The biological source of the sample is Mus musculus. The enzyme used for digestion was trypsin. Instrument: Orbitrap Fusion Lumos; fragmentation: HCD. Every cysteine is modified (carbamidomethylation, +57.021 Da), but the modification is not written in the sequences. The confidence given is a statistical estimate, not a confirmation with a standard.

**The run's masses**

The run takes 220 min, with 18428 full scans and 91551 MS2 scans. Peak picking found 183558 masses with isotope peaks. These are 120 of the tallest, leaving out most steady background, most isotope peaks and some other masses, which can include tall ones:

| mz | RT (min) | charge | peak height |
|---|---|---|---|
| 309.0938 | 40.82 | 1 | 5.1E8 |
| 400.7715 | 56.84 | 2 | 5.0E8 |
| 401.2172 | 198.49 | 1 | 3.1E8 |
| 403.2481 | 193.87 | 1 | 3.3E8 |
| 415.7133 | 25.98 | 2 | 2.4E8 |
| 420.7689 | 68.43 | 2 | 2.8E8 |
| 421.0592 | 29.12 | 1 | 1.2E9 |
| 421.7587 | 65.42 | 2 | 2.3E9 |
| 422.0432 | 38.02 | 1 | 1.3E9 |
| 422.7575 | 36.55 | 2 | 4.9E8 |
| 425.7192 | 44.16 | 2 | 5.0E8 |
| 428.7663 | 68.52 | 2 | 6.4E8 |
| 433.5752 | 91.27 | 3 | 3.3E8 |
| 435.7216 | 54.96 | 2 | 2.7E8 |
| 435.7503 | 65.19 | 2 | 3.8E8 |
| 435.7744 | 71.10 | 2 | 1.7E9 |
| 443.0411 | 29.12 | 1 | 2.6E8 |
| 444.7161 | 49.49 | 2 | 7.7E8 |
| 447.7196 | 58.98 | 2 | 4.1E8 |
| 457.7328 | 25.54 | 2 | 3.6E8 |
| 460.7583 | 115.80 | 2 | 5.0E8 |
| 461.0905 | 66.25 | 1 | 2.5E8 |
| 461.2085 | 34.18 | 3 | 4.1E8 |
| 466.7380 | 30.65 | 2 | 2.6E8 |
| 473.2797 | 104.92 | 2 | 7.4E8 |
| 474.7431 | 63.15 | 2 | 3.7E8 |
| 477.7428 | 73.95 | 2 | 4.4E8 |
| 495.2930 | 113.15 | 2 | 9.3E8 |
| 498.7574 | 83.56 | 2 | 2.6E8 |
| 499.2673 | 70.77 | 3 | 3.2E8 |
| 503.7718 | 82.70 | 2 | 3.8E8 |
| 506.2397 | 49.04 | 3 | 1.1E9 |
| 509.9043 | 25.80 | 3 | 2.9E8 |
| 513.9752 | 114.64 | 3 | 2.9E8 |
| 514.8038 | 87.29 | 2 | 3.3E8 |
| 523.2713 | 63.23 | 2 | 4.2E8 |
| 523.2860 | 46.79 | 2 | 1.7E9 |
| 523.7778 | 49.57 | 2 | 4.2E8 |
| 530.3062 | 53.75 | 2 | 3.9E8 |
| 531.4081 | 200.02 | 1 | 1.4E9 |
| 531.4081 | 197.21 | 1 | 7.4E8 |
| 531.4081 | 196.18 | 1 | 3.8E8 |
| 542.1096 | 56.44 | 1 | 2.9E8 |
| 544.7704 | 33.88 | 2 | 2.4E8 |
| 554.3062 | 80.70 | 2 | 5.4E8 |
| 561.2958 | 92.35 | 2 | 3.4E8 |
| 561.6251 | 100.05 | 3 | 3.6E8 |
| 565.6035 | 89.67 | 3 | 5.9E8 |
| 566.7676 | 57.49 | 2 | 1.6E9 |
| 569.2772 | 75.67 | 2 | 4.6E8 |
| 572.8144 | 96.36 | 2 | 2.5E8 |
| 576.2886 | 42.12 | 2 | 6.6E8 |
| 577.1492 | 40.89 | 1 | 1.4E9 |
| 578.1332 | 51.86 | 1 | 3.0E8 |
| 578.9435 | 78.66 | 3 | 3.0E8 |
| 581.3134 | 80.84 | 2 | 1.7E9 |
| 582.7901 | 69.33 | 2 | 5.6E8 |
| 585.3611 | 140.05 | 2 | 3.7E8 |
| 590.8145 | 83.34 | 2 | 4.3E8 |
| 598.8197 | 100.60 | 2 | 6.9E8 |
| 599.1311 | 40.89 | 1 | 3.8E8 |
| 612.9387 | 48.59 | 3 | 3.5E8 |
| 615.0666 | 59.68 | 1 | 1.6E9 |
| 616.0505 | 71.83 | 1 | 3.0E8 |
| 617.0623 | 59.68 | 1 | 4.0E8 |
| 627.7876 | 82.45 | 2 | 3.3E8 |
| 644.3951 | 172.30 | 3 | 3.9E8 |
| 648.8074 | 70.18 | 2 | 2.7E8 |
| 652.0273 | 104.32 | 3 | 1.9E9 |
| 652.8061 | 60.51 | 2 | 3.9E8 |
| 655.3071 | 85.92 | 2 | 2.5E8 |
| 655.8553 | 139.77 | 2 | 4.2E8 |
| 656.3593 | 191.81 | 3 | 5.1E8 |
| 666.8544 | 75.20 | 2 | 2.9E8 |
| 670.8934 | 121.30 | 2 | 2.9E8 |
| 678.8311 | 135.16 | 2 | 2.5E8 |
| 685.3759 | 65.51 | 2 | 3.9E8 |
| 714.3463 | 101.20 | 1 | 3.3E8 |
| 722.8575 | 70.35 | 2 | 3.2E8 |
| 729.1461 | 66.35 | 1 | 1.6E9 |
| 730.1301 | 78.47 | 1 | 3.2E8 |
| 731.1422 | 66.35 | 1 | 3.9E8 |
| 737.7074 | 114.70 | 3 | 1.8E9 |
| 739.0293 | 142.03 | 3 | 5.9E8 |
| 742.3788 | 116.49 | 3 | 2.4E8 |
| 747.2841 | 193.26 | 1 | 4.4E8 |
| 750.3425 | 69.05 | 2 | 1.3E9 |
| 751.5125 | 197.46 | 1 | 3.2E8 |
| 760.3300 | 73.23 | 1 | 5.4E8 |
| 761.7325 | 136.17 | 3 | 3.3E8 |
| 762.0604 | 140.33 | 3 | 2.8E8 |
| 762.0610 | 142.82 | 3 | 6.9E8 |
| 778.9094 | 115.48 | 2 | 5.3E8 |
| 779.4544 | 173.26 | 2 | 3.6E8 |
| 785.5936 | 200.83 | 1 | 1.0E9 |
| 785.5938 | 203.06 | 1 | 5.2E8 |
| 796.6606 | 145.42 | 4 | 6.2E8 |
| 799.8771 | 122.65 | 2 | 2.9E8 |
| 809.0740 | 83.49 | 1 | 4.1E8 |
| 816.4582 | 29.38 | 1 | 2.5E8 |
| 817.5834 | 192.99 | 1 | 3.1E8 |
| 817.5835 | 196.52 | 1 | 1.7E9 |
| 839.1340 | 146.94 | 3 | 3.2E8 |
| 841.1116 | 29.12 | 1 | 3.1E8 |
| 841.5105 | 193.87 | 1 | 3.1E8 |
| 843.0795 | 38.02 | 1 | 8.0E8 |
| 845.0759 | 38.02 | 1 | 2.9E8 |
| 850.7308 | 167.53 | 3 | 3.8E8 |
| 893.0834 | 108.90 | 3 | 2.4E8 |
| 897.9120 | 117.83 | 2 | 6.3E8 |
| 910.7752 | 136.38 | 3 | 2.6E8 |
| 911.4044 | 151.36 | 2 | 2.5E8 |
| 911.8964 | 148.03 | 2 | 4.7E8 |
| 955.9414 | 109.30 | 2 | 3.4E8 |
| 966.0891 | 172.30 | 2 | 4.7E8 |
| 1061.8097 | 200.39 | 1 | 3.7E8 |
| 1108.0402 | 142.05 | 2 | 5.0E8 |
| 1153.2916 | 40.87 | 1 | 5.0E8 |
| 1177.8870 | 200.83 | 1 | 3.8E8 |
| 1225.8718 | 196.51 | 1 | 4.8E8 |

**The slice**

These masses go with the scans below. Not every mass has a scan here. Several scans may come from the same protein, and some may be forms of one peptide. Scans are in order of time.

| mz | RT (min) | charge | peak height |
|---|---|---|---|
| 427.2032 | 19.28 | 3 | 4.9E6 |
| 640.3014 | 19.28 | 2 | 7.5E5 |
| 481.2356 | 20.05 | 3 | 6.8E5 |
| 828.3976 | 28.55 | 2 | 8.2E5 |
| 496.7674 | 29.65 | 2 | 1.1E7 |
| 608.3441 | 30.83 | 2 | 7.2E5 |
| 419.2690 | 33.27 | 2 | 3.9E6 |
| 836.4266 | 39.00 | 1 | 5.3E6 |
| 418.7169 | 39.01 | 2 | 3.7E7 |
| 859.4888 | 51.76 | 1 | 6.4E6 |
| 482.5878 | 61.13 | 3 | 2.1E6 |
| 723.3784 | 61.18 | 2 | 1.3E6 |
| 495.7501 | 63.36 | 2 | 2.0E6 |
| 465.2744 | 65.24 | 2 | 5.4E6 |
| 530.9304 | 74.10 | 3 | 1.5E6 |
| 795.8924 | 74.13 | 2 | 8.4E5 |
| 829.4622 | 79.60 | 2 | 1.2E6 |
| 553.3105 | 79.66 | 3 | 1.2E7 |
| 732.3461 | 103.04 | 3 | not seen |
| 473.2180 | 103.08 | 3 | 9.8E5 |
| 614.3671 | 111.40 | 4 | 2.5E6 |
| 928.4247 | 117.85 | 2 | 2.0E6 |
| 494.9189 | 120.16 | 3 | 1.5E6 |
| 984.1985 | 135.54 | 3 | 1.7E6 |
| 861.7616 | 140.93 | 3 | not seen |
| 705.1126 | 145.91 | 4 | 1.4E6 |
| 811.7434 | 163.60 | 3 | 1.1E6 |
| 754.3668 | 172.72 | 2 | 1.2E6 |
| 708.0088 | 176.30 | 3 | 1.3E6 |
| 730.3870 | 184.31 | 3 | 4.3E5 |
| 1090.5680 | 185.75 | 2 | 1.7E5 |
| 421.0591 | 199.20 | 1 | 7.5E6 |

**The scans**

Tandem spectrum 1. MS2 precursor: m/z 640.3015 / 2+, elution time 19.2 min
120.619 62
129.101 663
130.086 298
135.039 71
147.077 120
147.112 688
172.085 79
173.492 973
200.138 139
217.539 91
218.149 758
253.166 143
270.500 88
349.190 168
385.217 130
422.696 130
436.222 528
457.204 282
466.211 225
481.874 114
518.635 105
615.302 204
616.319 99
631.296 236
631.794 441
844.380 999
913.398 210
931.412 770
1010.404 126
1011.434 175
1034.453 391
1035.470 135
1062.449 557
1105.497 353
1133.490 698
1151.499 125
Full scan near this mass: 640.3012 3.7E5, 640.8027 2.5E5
Peak identities: 147.112 [y1], 218.149 [y2], 349.190 [y3], 436.222 [y4], 1010.404 [y9], 385.217 [b3], 615.302 [b5], 844.380 [b7], 422.696 [b7++], 931.412 [b8], 466.211 [b8++], 1062.449 [b9], 1133.490 [b10], 129.101 [y1-H2O], 130.086 [y1-NH3], 200.138 [y2-H2O], 253.166 [b2-NH3], 913.398 [b8-H2O], 457.204 [b8-H2O++], 1034.453 [a9], 1105.497 [a10], 631.296 [precursor-H2O++], 631.794 [precursor-NH3++]
Peptide call: LRDTENDSMAK
Confidence in the match: high, 99%

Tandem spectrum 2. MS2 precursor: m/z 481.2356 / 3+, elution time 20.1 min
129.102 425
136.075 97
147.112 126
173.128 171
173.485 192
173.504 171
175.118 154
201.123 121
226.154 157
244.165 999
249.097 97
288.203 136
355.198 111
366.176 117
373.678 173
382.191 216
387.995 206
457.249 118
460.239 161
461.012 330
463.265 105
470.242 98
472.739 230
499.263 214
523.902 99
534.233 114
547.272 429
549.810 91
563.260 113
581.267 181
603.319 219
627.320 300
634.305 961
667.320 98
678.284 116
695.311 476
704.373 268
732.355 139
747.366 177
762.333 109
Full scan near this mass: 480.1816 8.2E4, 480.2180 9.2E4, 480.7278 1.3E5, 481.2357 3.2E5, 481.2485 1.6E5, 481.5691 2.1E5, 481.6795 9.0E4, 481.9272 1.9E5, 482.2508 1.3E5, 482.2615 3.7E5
Peak identities: 147.112 [y1], 244.165 [y2], 460.239 [y4], 547.272 [y5], 634.305 [y6], 366.176 [b3], 581.267 [b5], 695.311 [b6], 129.102 [y1-H2O], 226.154 [y2-H2O], 355.198 [y3-H2O], 563.260 [b5-H2O], 678.284 [b6-NH3], 201.123 [a2]
Peptide call: VEHSQNLSSSEPK
Confidence in the match: high, 99%

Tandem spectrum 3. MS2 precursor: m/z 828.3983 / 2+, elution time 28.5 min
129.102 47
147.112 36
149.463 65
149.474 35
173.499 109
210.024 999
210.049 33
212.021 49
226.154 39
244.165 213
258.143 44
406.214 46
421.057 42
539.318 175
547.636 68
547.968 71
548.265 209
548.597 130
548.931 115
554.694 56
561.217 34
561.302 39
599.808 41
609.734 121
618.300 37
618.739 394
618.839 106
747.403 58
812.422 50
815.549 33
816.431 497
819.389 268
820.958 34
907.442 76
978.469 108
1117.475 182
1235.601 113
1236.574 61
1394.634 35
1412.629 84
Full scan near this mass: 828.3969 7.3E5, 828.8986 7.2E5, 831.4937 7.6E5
Peak identities: 147.112 [y1], 244.165 [y2], 539.318 [y5], 599.808 [y11++], 1117.475 [b11], 1412.629 [b14], 129.102 [y1-H2O], 226.154 [y2-H2O], 819.389 [precursor-H2O++]
Peptide call: EAAADTSGREEPPTPK
Confidence in the match: fairly high, 90%

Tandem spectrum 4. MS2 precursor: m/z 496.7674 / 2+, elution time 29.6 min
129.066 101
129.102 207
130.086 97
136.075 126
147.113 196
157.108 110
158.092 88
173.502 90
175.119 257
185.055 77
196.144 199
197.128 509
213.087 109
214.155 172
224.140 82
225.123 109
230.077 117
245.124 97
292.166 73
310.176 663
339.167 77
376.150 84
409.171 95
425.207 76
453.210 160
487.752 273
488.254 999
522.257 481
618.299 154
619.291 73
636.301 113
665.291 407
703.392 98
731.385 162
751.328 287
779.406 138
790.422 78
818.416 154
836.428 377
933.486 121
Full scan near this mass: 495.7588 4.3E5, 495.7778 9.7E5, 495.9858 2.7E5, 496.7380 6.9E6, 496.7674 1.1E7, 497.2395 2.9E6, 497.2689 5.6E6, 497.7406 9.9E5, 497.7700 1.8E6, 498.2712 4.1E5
Peak identities: 175.119 [y1], 779.406 [y7], 836.428 [y8], 618.299 [b6], 731.385 [b7], 818.416 [b8], 157.108 [y1-H2O], 158.092 [y1-NH3], 245.124 [y2-NH3], 703.392 [a7], 790.422 [a8], 488.254 [precursor-NH3++], 136.075 [immonium Y]
Peptide call: RGPSYGLSR
Confidence in the match: high, 99%

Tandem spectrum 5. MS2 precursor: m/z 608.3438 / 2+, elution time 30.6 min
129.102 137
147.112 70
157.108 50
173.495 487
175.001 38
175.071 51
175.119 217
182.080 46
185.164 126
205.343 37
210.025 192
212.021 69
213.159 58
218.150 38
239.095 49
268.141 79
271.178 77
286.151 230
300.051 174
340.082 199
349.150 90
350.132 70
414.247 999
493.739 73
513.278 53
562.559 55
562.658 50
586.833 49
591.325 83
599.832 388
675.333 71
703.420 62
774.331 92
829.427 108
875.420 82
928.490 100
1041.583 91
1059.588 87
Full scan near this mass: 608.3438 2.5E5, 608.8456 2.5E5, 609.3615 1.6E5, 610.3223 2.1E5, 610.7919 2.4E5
Peak identities: 175.119 [y1], 703.420 [y6], 1059.588 [y9], 513.278 [b4], 829.427 [b7], 928.490 [b8], 1041.583 [b9], 271.178 [y2-NH3], 599.832 [precursor-NH3++]
Peptide call: RVQESTQVLR
Confidence in the match: high, 99%

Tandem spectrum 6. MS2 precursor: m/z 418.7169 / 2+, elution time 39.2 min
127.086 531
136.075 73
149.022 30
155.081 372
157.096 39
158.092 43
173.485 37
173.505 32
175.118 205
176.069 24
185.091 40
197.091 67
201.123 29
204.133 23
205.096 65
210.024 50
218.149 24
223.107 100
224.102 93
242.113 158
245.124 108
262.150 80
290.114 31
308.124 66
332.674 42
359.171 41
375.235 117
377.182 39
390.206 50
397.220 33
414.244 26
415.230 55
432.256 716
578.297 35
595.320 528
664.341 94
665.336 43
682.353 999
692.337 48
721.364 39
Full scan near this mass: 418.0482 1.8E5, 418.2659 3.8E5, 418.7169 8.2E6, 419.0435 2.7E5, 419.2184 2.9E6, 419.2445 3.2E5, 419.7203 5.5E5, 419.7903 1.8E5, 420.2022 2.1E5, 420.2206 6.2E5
Peak identities: 175.118 [y1], 262.150 [y2], 375.235 [y3], 432.256 [y4], 595.320 [y5], 682.353 [y6], 390.206 [y7++], 155.081 [b2], 242.113 [b3], 158.092 [y1-NH3], 245.124 [y2-NH3], 414.244 [y4-H2O], 415.230 [y4-NH3], 578.297 [y5-NH3], 664.341 [y6-H2O], 332.674 [y6-H2O++], 224.102 [b3-H2O], 127.086 [a2], 157.096 [int. PS-CO], 185.091 [int. PS], 201.123 [int. LS], 290.114 [int. SYG-H2O], 308.124 [int. SYG], 136.075 [immonium Y]
Peptide call: GPSYGLSR
Confidence in the match: high, 99%

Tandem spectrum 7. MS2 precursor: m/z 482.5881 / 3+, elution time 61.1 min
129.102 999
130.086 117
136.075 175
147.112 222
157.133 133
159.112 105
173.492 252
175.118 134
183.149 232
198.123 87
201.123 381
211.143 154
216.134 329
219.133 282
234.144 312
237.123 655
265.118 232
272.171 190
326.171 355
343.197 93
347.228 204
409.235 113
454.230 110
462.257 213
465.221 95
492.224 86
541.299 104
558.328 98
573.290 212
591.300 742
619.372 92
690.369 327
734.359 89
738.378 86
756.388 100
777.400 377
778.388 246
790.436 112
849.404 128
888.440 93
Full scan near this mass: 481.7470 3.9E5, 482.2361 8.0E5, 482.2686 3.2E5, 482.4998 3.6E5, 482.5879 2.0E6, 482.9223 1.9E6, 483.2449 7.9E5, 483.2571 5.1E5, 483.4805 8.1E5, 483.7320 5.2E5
Peak identities: 147.112 [y1], 234.144 [y2], 347.228 [y3], 462.257 [y4], 591.300 [y5], 690.369 [y6], 777.400 [y7], 216.134 [b2], 541.299 [b5], 756.388 [b7], 129.102 [y1-H2O], 130.086 [y1-NH3], 573.290 [y5-H2O], 888.440 [y8-NH3], 198.123 [b2-H2O], 326.171 [b6-H2O++], 738.378 [b7-H2O], 183.149 [int. PL-CO], 201.123 [int. LS], 211.143 [int. PL], 454.230 [int. PLDQ]
Peptide call: SKPLDQSVEDLSK
Confidence in the match: high, 99%

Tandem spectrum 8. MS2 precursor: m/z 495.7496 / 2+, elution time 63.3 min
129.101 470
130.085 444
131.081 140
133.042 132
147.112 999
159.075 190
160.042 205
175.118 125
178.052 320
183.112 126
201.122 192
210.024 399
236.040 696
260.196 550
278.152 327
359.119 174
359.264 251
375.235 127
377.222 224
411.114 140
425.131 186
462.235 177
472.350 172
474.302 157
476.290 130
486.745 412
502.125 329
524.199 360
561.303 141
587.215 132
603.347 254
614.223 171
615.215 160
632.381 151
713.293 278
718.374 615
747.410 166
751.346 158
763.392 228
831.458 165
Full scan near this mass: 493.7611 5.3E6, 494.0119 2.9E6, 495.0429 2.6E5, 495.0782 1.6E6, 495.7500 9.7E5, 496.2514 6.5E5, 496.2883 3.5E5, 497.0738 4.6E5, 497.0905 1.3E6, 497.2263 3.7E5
Peak identities: 147.112 [y1], 260.196 [y2], 359.264 [y3], 472.350 [y4], 632.381 [y5], 747.410 [y6], 359.119 [b3], 129.101 [y1-H2O], 130.085 [y1-NH3], 502.125 [b4-NH3], 614.223 [b5-H2O], 615.215 [b5-NH3], 713.293 [b6-H2O], 486.745 [precursor-H2O++], 133.042 [immonium C(cam)]
Peptide call: QDDCLVLK
Confidence in the match: high, 99%

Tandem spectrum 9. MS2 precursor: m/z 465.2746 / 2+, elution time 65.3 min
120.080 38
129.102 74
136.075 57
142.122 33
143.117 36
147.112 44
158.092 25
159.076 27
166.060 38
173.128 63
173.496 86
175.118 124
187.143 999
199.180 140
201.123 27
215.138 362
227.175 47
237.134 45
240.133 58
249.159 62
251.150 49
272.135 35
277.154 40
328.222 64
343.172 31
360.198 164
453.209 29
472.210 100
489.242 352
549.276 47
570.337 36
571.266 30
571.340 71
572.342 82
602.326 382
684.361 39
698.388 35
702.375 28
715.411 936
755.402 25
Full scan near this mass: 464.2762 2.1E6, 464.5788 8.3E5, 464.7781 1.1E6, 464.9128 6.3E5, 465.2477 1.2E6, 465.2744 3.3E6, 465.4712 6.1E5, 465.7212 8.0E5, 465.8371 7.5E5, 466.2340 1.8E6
Peak identities: 175.118 [y1], 360.198 [y3], 489.242 [y4], 602.326 [y5], 715.411 [y6], 215.138 [b2], 328.222 [b3], 158.092 [y1-NH3], 272.135 [y2-NH3], 343.172 [y3-NH3], 472.210 [y4-NH3], 698.388 [y6-NH3], 187.143 [a2], 199.180 [int. IL-CO], 227.175 [int. IL]
Peptide call: TILIEANR
Confidence in the match: high, 99%

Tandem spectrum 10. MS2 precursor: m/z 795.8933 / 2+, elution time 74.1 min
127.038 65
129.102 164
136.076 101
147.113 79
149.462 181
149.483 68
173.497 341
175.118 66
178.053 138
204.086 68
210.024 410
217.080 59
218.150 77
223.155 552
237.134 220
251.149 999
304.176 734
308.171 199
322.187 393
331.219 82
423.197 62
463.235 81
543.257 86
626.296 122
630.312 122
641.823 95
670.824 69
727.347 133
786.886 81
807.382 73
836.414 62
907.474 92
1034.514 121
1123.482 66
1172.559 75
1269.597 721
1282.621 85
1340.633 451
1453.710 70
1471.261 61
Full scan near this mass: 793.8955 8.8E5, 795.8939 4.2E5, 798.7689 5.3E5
Peak identities: 147.113 [y1], 218.150 [y2], 463.235 [y5], 626.296 [y6], 727.347 [y7], 1172.559 [y12], 1269.597 [y13], 1340.633 [y14], 670.824 [y14++], 1453.710 [y15], 251.149 [b2], 322.187 [b3], 129.102 [y1-H2O], 304.176 [b3-H2O], 223.155 [a2], 786.886 [precursor-H2O++], 543.257 [int. PGGTMV], 136.076 [immonium Y]
Peptide call: HLAPGGTMVTYGGMAK
Confidence in the match: high, 99%

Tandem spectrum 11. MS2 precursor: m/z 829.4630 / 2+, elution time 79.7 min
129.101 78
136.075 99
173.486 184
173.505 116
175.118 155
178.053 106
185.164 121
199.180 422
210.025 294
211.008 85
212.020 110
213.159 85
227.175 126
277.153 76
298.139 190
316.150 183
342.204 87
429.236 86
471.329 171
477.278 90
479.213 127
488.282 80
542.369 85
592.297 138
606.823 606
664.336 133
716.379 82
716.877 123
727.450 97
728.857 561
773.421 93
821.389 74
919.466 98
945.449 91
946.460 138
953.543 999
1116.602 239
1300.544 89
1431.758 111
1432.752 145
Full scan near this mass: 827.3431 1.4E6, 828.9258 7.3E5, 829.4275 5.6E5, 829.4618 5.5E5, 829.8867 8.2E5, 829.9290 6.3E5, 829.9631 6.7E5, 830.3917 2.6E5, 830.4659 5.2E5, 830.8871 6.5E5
Peak identities: 471.329 [y4], 542.369 [y5], 727.450 [y7], 953.543 [y9], 477.278 [y9++], 1116.602 [y10], 1431.758 [y13], 716.379 [y13++], 227.175 [b2], 342.204 [b3], 429.236 [b4], 129.101 [y1-H2O], 199.180 [a2], 298.139 [int. IN(+0.98)S-H2O], 316.150 [int. IN(+0.98)S], 479.213 [int. N(+0.98)SLY], 136.075 [immonium Y], 716.877 [y13++ isotope], 1432.752 [y13 isotope]
Peptide call: LIN(+0.98)SLYPEGQAPVKK
Confidence in the match: high, 99%

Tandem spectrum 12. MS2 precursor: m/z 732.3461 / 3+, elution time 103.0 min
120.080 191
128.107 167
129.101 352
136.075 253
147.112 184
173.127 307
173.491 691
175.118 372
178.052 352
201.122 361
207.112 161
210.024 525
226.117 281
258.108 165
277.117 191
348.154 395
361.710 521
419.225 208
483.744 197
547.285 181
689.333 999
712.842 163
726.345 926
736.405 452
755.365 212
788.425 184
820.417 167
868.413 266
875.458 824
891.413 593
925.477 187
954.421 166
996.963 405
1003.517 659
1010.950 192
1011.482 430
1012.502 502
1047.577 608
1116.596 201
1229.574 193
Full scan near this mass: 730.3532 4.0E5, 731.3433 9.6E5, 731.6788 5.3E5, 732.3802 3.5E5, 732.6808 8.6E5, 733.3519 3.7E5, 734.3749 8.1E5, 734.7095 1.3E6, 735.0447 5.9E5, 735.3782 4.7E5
Peak identities: 175.118 [y1], 361.710 [y5++], 419.225 [y6++], 483.744 [y7++], 712.842 [y11++], 891.413 [y14++], 689.333 [y16+++], 258.108 [b2], 954.421 [b15++], 1010.950 [b16++], 820.417 [y6-NH3], 726.345 [precursor-H2O+++], 120.080 [immonium F]
Peptide call: EQRPMEELSEEDRFMLR
Confidence in the match: high, 99%

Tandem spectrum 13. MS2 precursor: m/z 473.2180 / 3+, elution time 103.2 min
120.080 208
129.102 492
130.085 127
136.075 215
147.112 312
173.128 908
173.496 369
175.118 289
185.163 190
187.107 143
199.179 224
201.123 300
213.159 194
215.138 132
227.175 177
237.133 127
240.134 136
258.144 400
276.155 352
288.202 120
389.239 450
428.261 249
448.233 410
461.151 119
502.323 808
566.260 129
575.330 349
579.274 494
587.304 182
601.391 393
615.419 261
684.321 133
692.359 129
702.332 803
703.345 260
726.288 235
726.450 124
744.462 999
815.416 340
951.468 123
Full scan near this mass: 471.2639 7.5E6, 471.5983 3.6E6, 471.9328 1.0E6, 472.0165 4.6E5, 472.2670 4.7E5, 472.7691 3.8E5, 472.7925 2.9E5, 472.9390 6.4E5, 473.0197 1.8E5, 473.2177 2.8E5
Peak identities: 175.118 [y1], 288.202 [y2], 448.233 [y3], 579.274 [y4], 692.359 [y5], 951.468 [y7], 566.260 [b5], 726.288 [b6]
Peptide call: DDVHVCIMCLR
Confidence in the match: high, 99%

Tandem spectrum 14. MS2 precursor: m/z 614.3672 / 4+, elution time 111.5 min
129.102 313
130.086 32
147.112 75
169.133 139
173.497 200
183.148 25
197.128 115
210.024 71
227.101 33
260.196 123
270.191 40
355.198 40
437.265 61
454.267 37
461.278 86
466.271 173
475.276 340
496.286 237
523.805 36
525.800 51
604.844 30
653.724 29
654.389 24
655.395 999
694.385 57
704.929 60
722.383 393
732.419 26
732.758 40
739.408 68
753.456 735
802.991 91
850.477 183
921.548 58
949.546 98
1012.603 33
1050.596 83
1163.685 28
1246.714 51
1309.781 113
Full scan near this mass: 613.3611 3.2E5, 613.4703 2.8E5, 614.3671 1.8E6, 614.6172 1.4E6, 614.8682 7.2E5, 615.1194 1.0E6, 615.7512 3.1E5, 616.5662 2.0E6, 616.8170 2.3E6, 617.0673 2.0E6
Peak identities: 147.112 [y1], 260.196 [y2], 1309.781 [y12], 655.395 [y12++], 437.265 [y12+++], 704.929 [y13++], 753.456 [y14++], 802.991 [y15++], 653.724 [y18+++], 270.191 [b2], 496.286 [b4], 722.383 [b6], 850.477 [b7], 949.546 [b8], 475.276 [b8++], 523.805 [b9++], 732.419 [b20+++], 129.102 [y1-H2O], 130.086 [y1-NH3], 466.271 [b8-H2O++], 694.385 [a6], 921.548 [a8], 169.133 [int. VP-CO], 197.128 [int. VP], 227.101 [int. PE], 355.198 [int. PEK], 454.267 [int. PEKV], 732.758 [b20+++ isotope]
Peptide call: RIPEPEKVPVPTVVRPSALELK
Confidence in the match: fairly high, 90%

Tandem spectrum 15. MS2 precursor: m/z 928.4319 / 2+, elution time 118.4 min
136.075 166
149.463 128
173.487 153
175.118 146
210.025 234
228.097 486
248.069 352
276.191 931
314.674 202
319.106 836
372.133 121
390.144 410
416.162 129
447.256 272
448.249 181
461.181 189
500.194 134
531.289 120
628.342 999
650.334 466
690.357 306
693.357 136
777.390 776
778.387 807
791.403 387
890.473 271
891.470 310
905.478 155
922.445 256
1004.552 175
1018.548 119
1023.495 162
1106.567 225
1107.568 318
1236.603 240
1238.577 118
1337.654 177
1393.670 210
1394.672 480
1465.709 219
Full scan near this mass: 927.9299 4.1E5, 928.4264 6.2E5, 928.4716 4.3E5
Peak identities: 1337.654 [y14], 1394.672 [y15], 1465.709 [y16], 319.106 [b3], 390.144 [b4], 461.181 [b5], 905.478 [y10-NH3], 372.133 [b4-H2O], 500.194 [b6-H2O]
Peptide call: M(+15.99)GNAAGSAEQPAGPTASPPK isolated at M+1
Confidence in the match: low, 45%

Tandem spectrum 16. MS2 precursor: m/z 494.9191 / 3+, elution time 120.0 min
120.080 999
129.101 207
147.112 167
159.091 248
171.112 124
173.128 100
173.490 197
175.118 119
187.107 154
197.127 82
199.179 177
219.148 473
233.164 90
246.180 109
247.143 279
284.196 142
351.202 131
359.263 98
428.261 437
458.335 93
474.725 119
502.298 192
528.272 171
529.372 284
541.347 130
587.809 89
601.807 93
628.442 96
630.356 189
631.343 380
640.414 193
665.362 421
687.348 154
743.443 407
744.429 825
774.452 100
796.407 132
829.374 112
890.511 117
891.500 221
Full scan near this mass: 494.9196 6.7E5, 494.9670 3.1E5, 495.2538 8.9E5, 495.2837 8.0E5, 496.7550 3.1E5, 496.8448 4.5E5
Peak identities: 147.112 [y1], 351.202 [y3], 665.362 [y6], 796.407 [y7], 687.348 [b6], 129.101 [y1-H2O], 120.080 [immonium F], 159.091 [immonium W]
Peptide call: KVASDWMSNLGFK
Confidence in the match: fairly high, 90%

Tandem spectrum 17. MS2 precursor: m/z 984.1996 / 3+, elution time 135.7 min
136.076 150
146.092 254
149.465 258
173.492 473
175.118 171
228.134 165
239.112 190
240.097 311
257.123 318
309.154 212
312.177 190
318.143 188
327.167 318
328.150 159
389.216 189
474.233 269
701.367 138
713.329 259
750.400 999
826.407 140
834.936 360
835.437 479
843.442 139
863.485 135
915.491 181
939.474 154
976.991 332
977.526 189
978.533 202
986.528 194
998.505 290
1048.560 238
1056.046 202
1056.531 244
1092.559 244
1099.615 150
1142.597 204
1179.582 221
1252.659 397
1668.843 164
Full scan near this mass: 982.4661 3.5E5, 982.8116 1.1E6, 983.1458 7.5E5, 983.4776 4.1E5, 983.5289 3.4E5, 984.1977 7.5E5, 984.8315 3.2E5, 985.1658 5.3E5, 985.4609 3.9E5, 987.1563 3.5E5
Peak identities: no ion series assigned
Peptide call: none found
Seems to contain ions of: QQPTQFINPETPGYVGFANLPNQVHR (3+, m/z 984.83): 175.118 [y1], 257.123 [b2], 312.177 [y2], 750.400 [y6], 863.485 [y7], 977.526 [y8], 1048.560 [y9], 1252.659 [y11]

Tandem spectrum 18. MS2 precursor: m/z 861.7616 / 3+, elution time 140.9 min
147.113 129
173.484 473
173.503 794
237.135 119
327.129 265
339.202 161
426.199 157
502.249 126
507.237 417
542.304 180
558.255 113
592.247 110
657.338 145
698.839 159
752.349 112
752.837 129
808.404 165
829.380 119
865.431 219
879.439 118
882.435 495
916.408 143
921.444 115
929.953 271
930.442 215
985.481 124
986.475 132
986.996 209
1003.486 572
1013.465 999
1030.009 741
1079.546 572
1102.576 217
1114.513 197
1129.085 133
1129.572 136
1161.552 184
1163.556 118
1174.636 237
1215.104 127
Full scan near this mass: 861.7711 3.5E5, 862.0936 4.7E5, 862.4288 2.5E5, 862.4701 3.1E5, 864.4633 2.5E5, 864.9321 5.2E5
Peak identities: 542.304 [y5], 657.338 [y6], 829.380 [y8], 916.408 [y9], 1013.465 [y10], 507.237 [y10++], 1114.513 [y11], 929.953 [y19++], 1030.009 [y21++], 1079.546 [y22++], 1129.085 [y23++], 1215.104 [y25++], 327.129 [b4], 426.199 [b5], 1102.576 [b11], 921.444 [y19-NH3++], 339.202 [int. LPGA]
Peptide call: GPGDVVSIEILPGAAATPSGDDAQAPR, carrying a sodium ion in place of a proton (+21.982 Da) at an undetermined site
Confidence in the match: fairly high, 90%

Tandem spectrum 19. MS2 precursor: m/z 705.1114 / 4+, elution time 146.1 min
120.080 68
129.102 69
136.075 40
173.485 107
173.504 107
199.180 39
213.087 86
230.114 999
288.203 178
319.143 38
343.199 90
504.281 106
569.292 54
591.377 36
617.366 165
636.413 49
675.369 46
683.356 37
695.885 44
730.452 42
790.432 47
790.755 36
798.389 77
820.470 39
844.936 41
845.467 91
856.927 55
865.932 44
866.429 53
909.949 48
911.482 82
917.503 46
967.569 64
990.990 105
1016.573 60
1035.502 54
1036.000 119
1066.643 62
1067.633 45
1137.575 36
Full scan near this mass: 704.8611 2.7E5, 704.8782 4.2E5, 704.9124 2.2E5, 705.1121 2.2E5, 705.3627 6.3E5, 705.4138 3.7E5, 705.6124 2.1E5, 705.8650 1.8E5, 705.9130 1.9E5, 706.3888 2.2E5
Peak identities: 288.203 [y2], 504.281 [y4], 617.366 [y5], 730.452 [y6], 845.467 [y7], 844.936 [y15++], 990.990 [y17++], 865.932 [b15++], 820.470 [b7-NH3], 856.927 [b15-H2O++], 1035.502 [b18-H2O++], 1036.000 [b18-NH3++], 136.075 [immonium Y], 866.429 [b15++ isotope]
Peptide call: QQKEPLIYESDRDGAIEDIITDLR
Confidence in the match: fairly high, 90%

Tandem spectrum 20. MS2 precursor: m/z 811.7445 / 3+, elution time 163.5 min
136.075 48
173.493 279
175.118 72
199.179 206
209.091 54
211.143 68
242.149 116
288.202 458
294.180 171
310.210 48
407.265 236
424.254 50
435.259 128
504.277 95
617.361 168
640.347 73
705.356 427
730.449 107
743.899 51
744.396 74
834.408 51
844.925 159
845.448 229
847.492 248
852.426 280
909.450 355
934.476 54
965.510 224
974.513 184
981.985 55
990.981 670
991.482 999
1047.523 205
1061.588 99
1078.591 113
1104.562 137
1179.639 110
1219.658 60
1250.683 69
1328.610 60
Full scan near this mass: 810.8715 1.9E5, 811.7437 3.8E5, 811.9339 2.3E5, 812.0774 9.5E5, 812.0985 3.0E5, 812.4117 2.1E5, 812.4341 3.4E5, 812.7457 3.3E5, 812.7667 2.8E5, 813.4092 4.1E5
Compared with scan 19, this peptide measures about 384.20 Da lighter. The peaks in common include that scan's y2, y4, y5, y6, y15++ and y17++.
Peak identities: 175.118 [y1], 288.202 [y2], 504.277 [y4], 617.361 [y5], 730.449 [y6], 974.513 [y8], 743.899 [y13++], 844.925 [y15++], 909.450 [y16++], 990.981 [y17++], 1047.523 [y18++], 981.985 [y17-H2O++], 209.091 [b2-H2O], 435.259 [b4-H2O], 1328.610 [b12-H2O], 136.075 [immonium Y], 744.396 [y13++ isotope], 991.482 [y17++ isotope]
Peptide call: EPLIYESDRDGAIEDIITDLR
Confidence in the match: high, 99%
Another precursor seems to contribute: AAVMATLLFPGQEFK (2+, m/z 811.93): 242.149 [b3], 294.180 [y2], 705.356 [y6], 852.426 [y7], 965.510 [y8], 1078.591 [y9], 1179.639 [y10], 1250.683 [y11]

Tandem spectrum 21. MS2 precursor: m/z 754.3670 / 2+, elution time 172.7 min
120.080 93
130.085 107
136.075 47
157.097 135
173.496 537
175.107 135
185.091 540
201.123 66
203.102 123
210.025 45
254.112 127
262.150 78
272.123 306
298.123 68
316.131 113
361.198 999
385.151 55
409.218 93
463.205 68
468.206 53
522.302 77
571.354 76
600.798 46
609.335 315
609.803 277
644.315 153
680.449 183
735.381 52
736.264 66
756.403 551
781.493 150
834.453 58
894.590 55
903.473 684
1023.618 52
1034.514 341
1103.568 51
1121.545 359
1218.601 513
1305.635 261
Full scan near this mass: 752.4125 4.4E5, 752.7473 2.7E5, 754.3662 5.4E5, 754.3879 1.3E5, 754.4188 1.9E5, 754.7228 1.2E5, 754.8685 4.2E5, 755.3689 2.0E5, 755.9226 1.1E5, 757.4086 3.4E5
Peak identities: 262.150 [y2], 409.218 [y3], 522.302 [y4], 609.335 [y5], 756.403 [y6], 903.473 [y7], 1034.514 [y8], 1121.545 [y9], 1218.601 [y10], 609.803 [y10++], 1305.635 [y11], 203.102 [b2], 600.798 [y10-H2O++], 644.315 [y11-H2O++], 185.091 [b2-H2O], 272.123 [b3-H2O], 175.107 [a2], 201.123 [int. SL], 298.123 [int. PSM-H2O], 316.131 [int. PSM], 120.080 [immonium F]
Peptide call: TTSPSMFFSLFSR
Confidence in the match: high, 99%

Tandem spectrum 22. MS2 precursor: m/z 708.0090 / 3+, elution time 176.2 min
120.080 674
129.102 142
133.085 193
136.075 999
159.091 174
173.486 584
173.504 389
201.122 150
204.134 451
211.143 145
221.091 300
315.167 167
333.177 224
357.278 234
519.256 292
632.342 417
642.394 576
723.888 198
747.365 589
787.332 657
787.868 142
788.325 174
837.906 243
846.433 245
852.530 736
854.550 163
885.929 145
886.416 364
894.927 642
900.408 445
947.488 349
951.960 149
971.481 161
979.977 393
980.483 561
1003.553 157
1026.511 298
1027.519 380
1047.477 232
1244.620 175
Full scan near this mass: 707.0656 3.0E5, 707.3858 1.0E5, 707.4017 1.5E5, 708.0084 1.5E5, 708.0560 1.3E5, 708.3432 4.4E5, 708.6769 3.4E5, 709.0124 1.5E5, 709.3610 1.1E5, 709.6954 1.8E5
Peak identities: 204.134 [y2], 333.177 [y3], 519.256 [y4], 632.342 [y5], 747.365 [y6], 846.433 [y7], 947.488 [y8], 837.906 [y14++], 894.927 [y15++], 979.977 [y17++], 221.091 [b2], 787.332 [b7], 900.408 [b8], 1047.477 [b9], 129.102 [y1-H2O], 315.167 [y3-H2O], 885.929 [y15-H2O++], 886.416 [y15-NH3++], 201.122 [int. TV], 120.080 [immonium F], 136.075 [immonium Y], 159.091 [immonium W], 980.483 [y17++ isotope]
Peptide call: YGINTTDIFQTVDLWEGK, carrying a sodium ion in place of a proton (+21.982 Da) at an undetermined site
Confidence in the match: fairly high, 90%

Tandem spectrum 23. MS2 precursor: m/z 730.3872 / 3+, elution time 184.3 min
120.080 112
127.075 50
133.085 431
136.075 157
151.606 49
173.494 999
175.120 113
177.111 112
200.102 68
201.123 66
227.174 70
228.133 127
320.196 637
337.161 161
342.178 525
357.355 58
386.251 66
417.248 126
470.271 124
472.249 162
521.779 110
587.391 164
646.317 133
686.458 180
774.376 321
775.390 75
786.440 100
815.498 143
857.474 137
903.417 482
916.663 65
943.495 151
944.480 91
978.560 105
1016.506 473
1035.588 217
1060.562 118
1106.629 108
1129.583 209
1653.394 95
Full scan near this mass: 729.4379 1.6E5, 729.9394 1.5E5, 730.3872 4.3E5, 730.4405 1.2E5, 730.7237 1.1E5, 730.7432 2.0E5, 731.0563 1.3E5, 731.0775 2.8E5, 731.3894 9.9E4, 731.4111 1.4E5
Peak identities: 175.120 [y1], 417.248 [y3], 646.317 [y5], 774.376 [y6], 903.417 [y7], 1016.506 [y8], 1129.583 [y9], 228.133 [b2], 1060.562 [b10], 786.440 [y13-H2O++], 943.495 [b9-H2O], 944.480 [b9-NH3], 120.080 [immonium F]
Peptide call: VQSGLDLFTVLLEQNDLER
Confidence in the match: fairly high, 90%
Another precursor seems to contribute: TGLTTLAQAVQAGYEVTVLVR (3+, m/z 730.74): 587.391 [y5], 686.458 [y6], 815.498 [y7], 857.474 [b9], 978.560 [y8], 1035.588 [y9], 1106.629 [y10]

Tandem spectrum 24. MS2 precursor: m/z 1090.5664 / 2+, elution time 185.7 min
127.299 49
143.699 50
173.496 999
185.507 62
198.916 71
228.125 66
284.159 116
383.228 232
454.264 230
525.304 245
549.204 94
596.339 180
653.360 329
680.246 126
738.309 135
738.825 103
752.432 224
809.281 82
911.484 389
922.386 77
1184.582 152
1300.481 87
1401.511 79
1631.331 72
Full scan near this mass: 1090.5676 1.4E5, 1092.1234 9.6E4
Peak identities: 911.484 [y9], 1184.582 [y12], 284.159 [b3], 383.228 [b4], 454.264 [b5], 525.304 [b6], 596.339 [b7], 653.360 [b8], 752.432 [b9]
Peptide call: (+42.01)-AVAVAAAGVLMGSEPGPAEELAK
Confidence in the match: fairly high, 90%

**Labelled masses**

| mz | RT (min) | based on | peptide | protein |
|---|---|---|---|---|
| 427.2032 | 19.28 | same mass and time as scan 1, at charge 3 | LRDTENDSMAK | Fmnl1 |
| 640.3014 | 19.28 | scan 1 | LRDTENDSMAK | Fmnl1 |
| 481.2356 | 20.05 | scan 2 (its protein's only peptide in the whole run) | VEHSQNLSSSEPK | Ralgapa2 (rests on one peptide) |
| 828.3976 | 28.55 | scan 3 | EAAADTSGREEPPTPK | Fmnl1 |
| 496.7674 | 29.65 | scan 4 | RGPSYGLSR | Tagln2 (or a close relative) |
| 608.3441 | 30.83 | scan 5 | RVQESTQVLR | Fmnl1 (or a close relative) |
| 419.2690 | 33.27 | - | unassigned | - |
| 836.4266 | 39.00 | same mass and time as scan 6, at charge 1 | GPSYGLSR | Tagln2 (or a close relative) |
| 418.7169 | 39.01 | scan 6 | GPSYGLSR | Tagln2 (or a close relative) |
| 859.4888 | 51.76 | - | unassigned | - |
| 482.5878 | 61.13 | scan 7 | SKPLDQSVEDLSK | Fmnl1 |
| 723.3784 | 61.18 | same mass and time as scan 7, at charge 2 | SKPLDQSVEDLSK | Fmnl1 |
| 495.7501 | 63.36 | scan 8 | QDDCLVLK | Fmnl1 |
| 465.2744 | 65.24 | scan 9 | TILIEANR | Fmnl1 |
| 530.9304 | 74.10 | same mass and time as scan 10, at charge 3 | HLAPGGTMVTYGGMAK | Mecr |
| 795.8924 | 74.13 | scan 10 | HLAPGGTMVTYGGMAK | Mecr |
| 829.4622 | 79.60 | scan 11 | LIN(+0.98)SLYPEGQAPVKK | Tagln2 |
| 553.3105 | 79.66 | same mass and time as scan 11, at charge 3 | LIN(+0.98)SLYPEGQAPVKK | Tagln2 |
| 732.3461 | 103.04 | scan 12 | EQRPMEELSEEDRFMLR | Fmnl1 |
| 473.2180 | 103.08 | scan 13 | DDVHVCIMCLR | Fmnl1 (or a close relative) |
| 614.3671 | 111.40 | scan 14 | RIPEPEKVPVPTVVRPSALELK | Fmnl1 |
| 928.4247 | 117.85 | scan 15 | M(+15.99)GNAAGSAEQPAGPTASPPK isolated at M+1 (only a guess) | Fmnl1, if the peptide is right |
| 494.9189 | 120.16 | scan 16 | KVASDWMSNLGFK | Fmnl1 |
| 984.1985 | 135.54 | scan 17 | unassigned | - |
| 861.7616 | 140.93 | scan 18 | GPGDVVSIEILPGAAATPSGDDAQAPR + a sodium ion in place of a proton (+21.982 Da) (site open) | Fmnl1 |
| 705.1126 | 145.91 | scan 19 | QQKEPLIYESDRDGAIEDIITDLR | Fmnl1 |
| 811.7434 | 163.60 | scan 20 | EPLIYESDRDGAIEDIITDLR | Fmnl1 |
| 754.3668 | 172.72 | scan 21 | TTSPSMFFSLFSR | Fmnl1 |
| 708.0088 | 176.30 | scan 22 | YGINTTDIFQTVDLWEGK plus a sodium ion in place of a proton (+21.982 Da), site not determined | Tagln2 |
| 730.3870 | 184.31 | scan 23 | VQSGLDLFTVLLEQNDLER | Fadd |
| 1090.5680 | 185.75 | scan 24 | (+42.01)-AVAVAAAGVLMGSEPGPAEELAK | Dhx8 |
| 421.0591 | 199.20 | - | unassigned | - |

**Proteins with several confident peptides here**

- Scans 1, 3, 5, 7, 8, 9, 12, 13, 14, 16, 18, 19, 20 and 21: 14 peptides of Formin-like protein 1 (Fmnl1, Q9JL26). These scans cover residues 99-111, 113-122, 178-190, 224-234, 414-424, 457-478, 493-519, 702-709, 766-782, 931-938, 975-987, 1005-1020 and 1040-1063 of its 1094 residues. 2 of the peptides could also come from a close relative. Scan 15 may belong here too.
- Scans 4, 6, 11 and 22: 4 peptides of Transgelin-2 (Tagln2, Q9WVA4). These scans cover residues 4-12, 65-79 and 103-120 of its 199 residues. 2 of the peptides could also come from a close relative.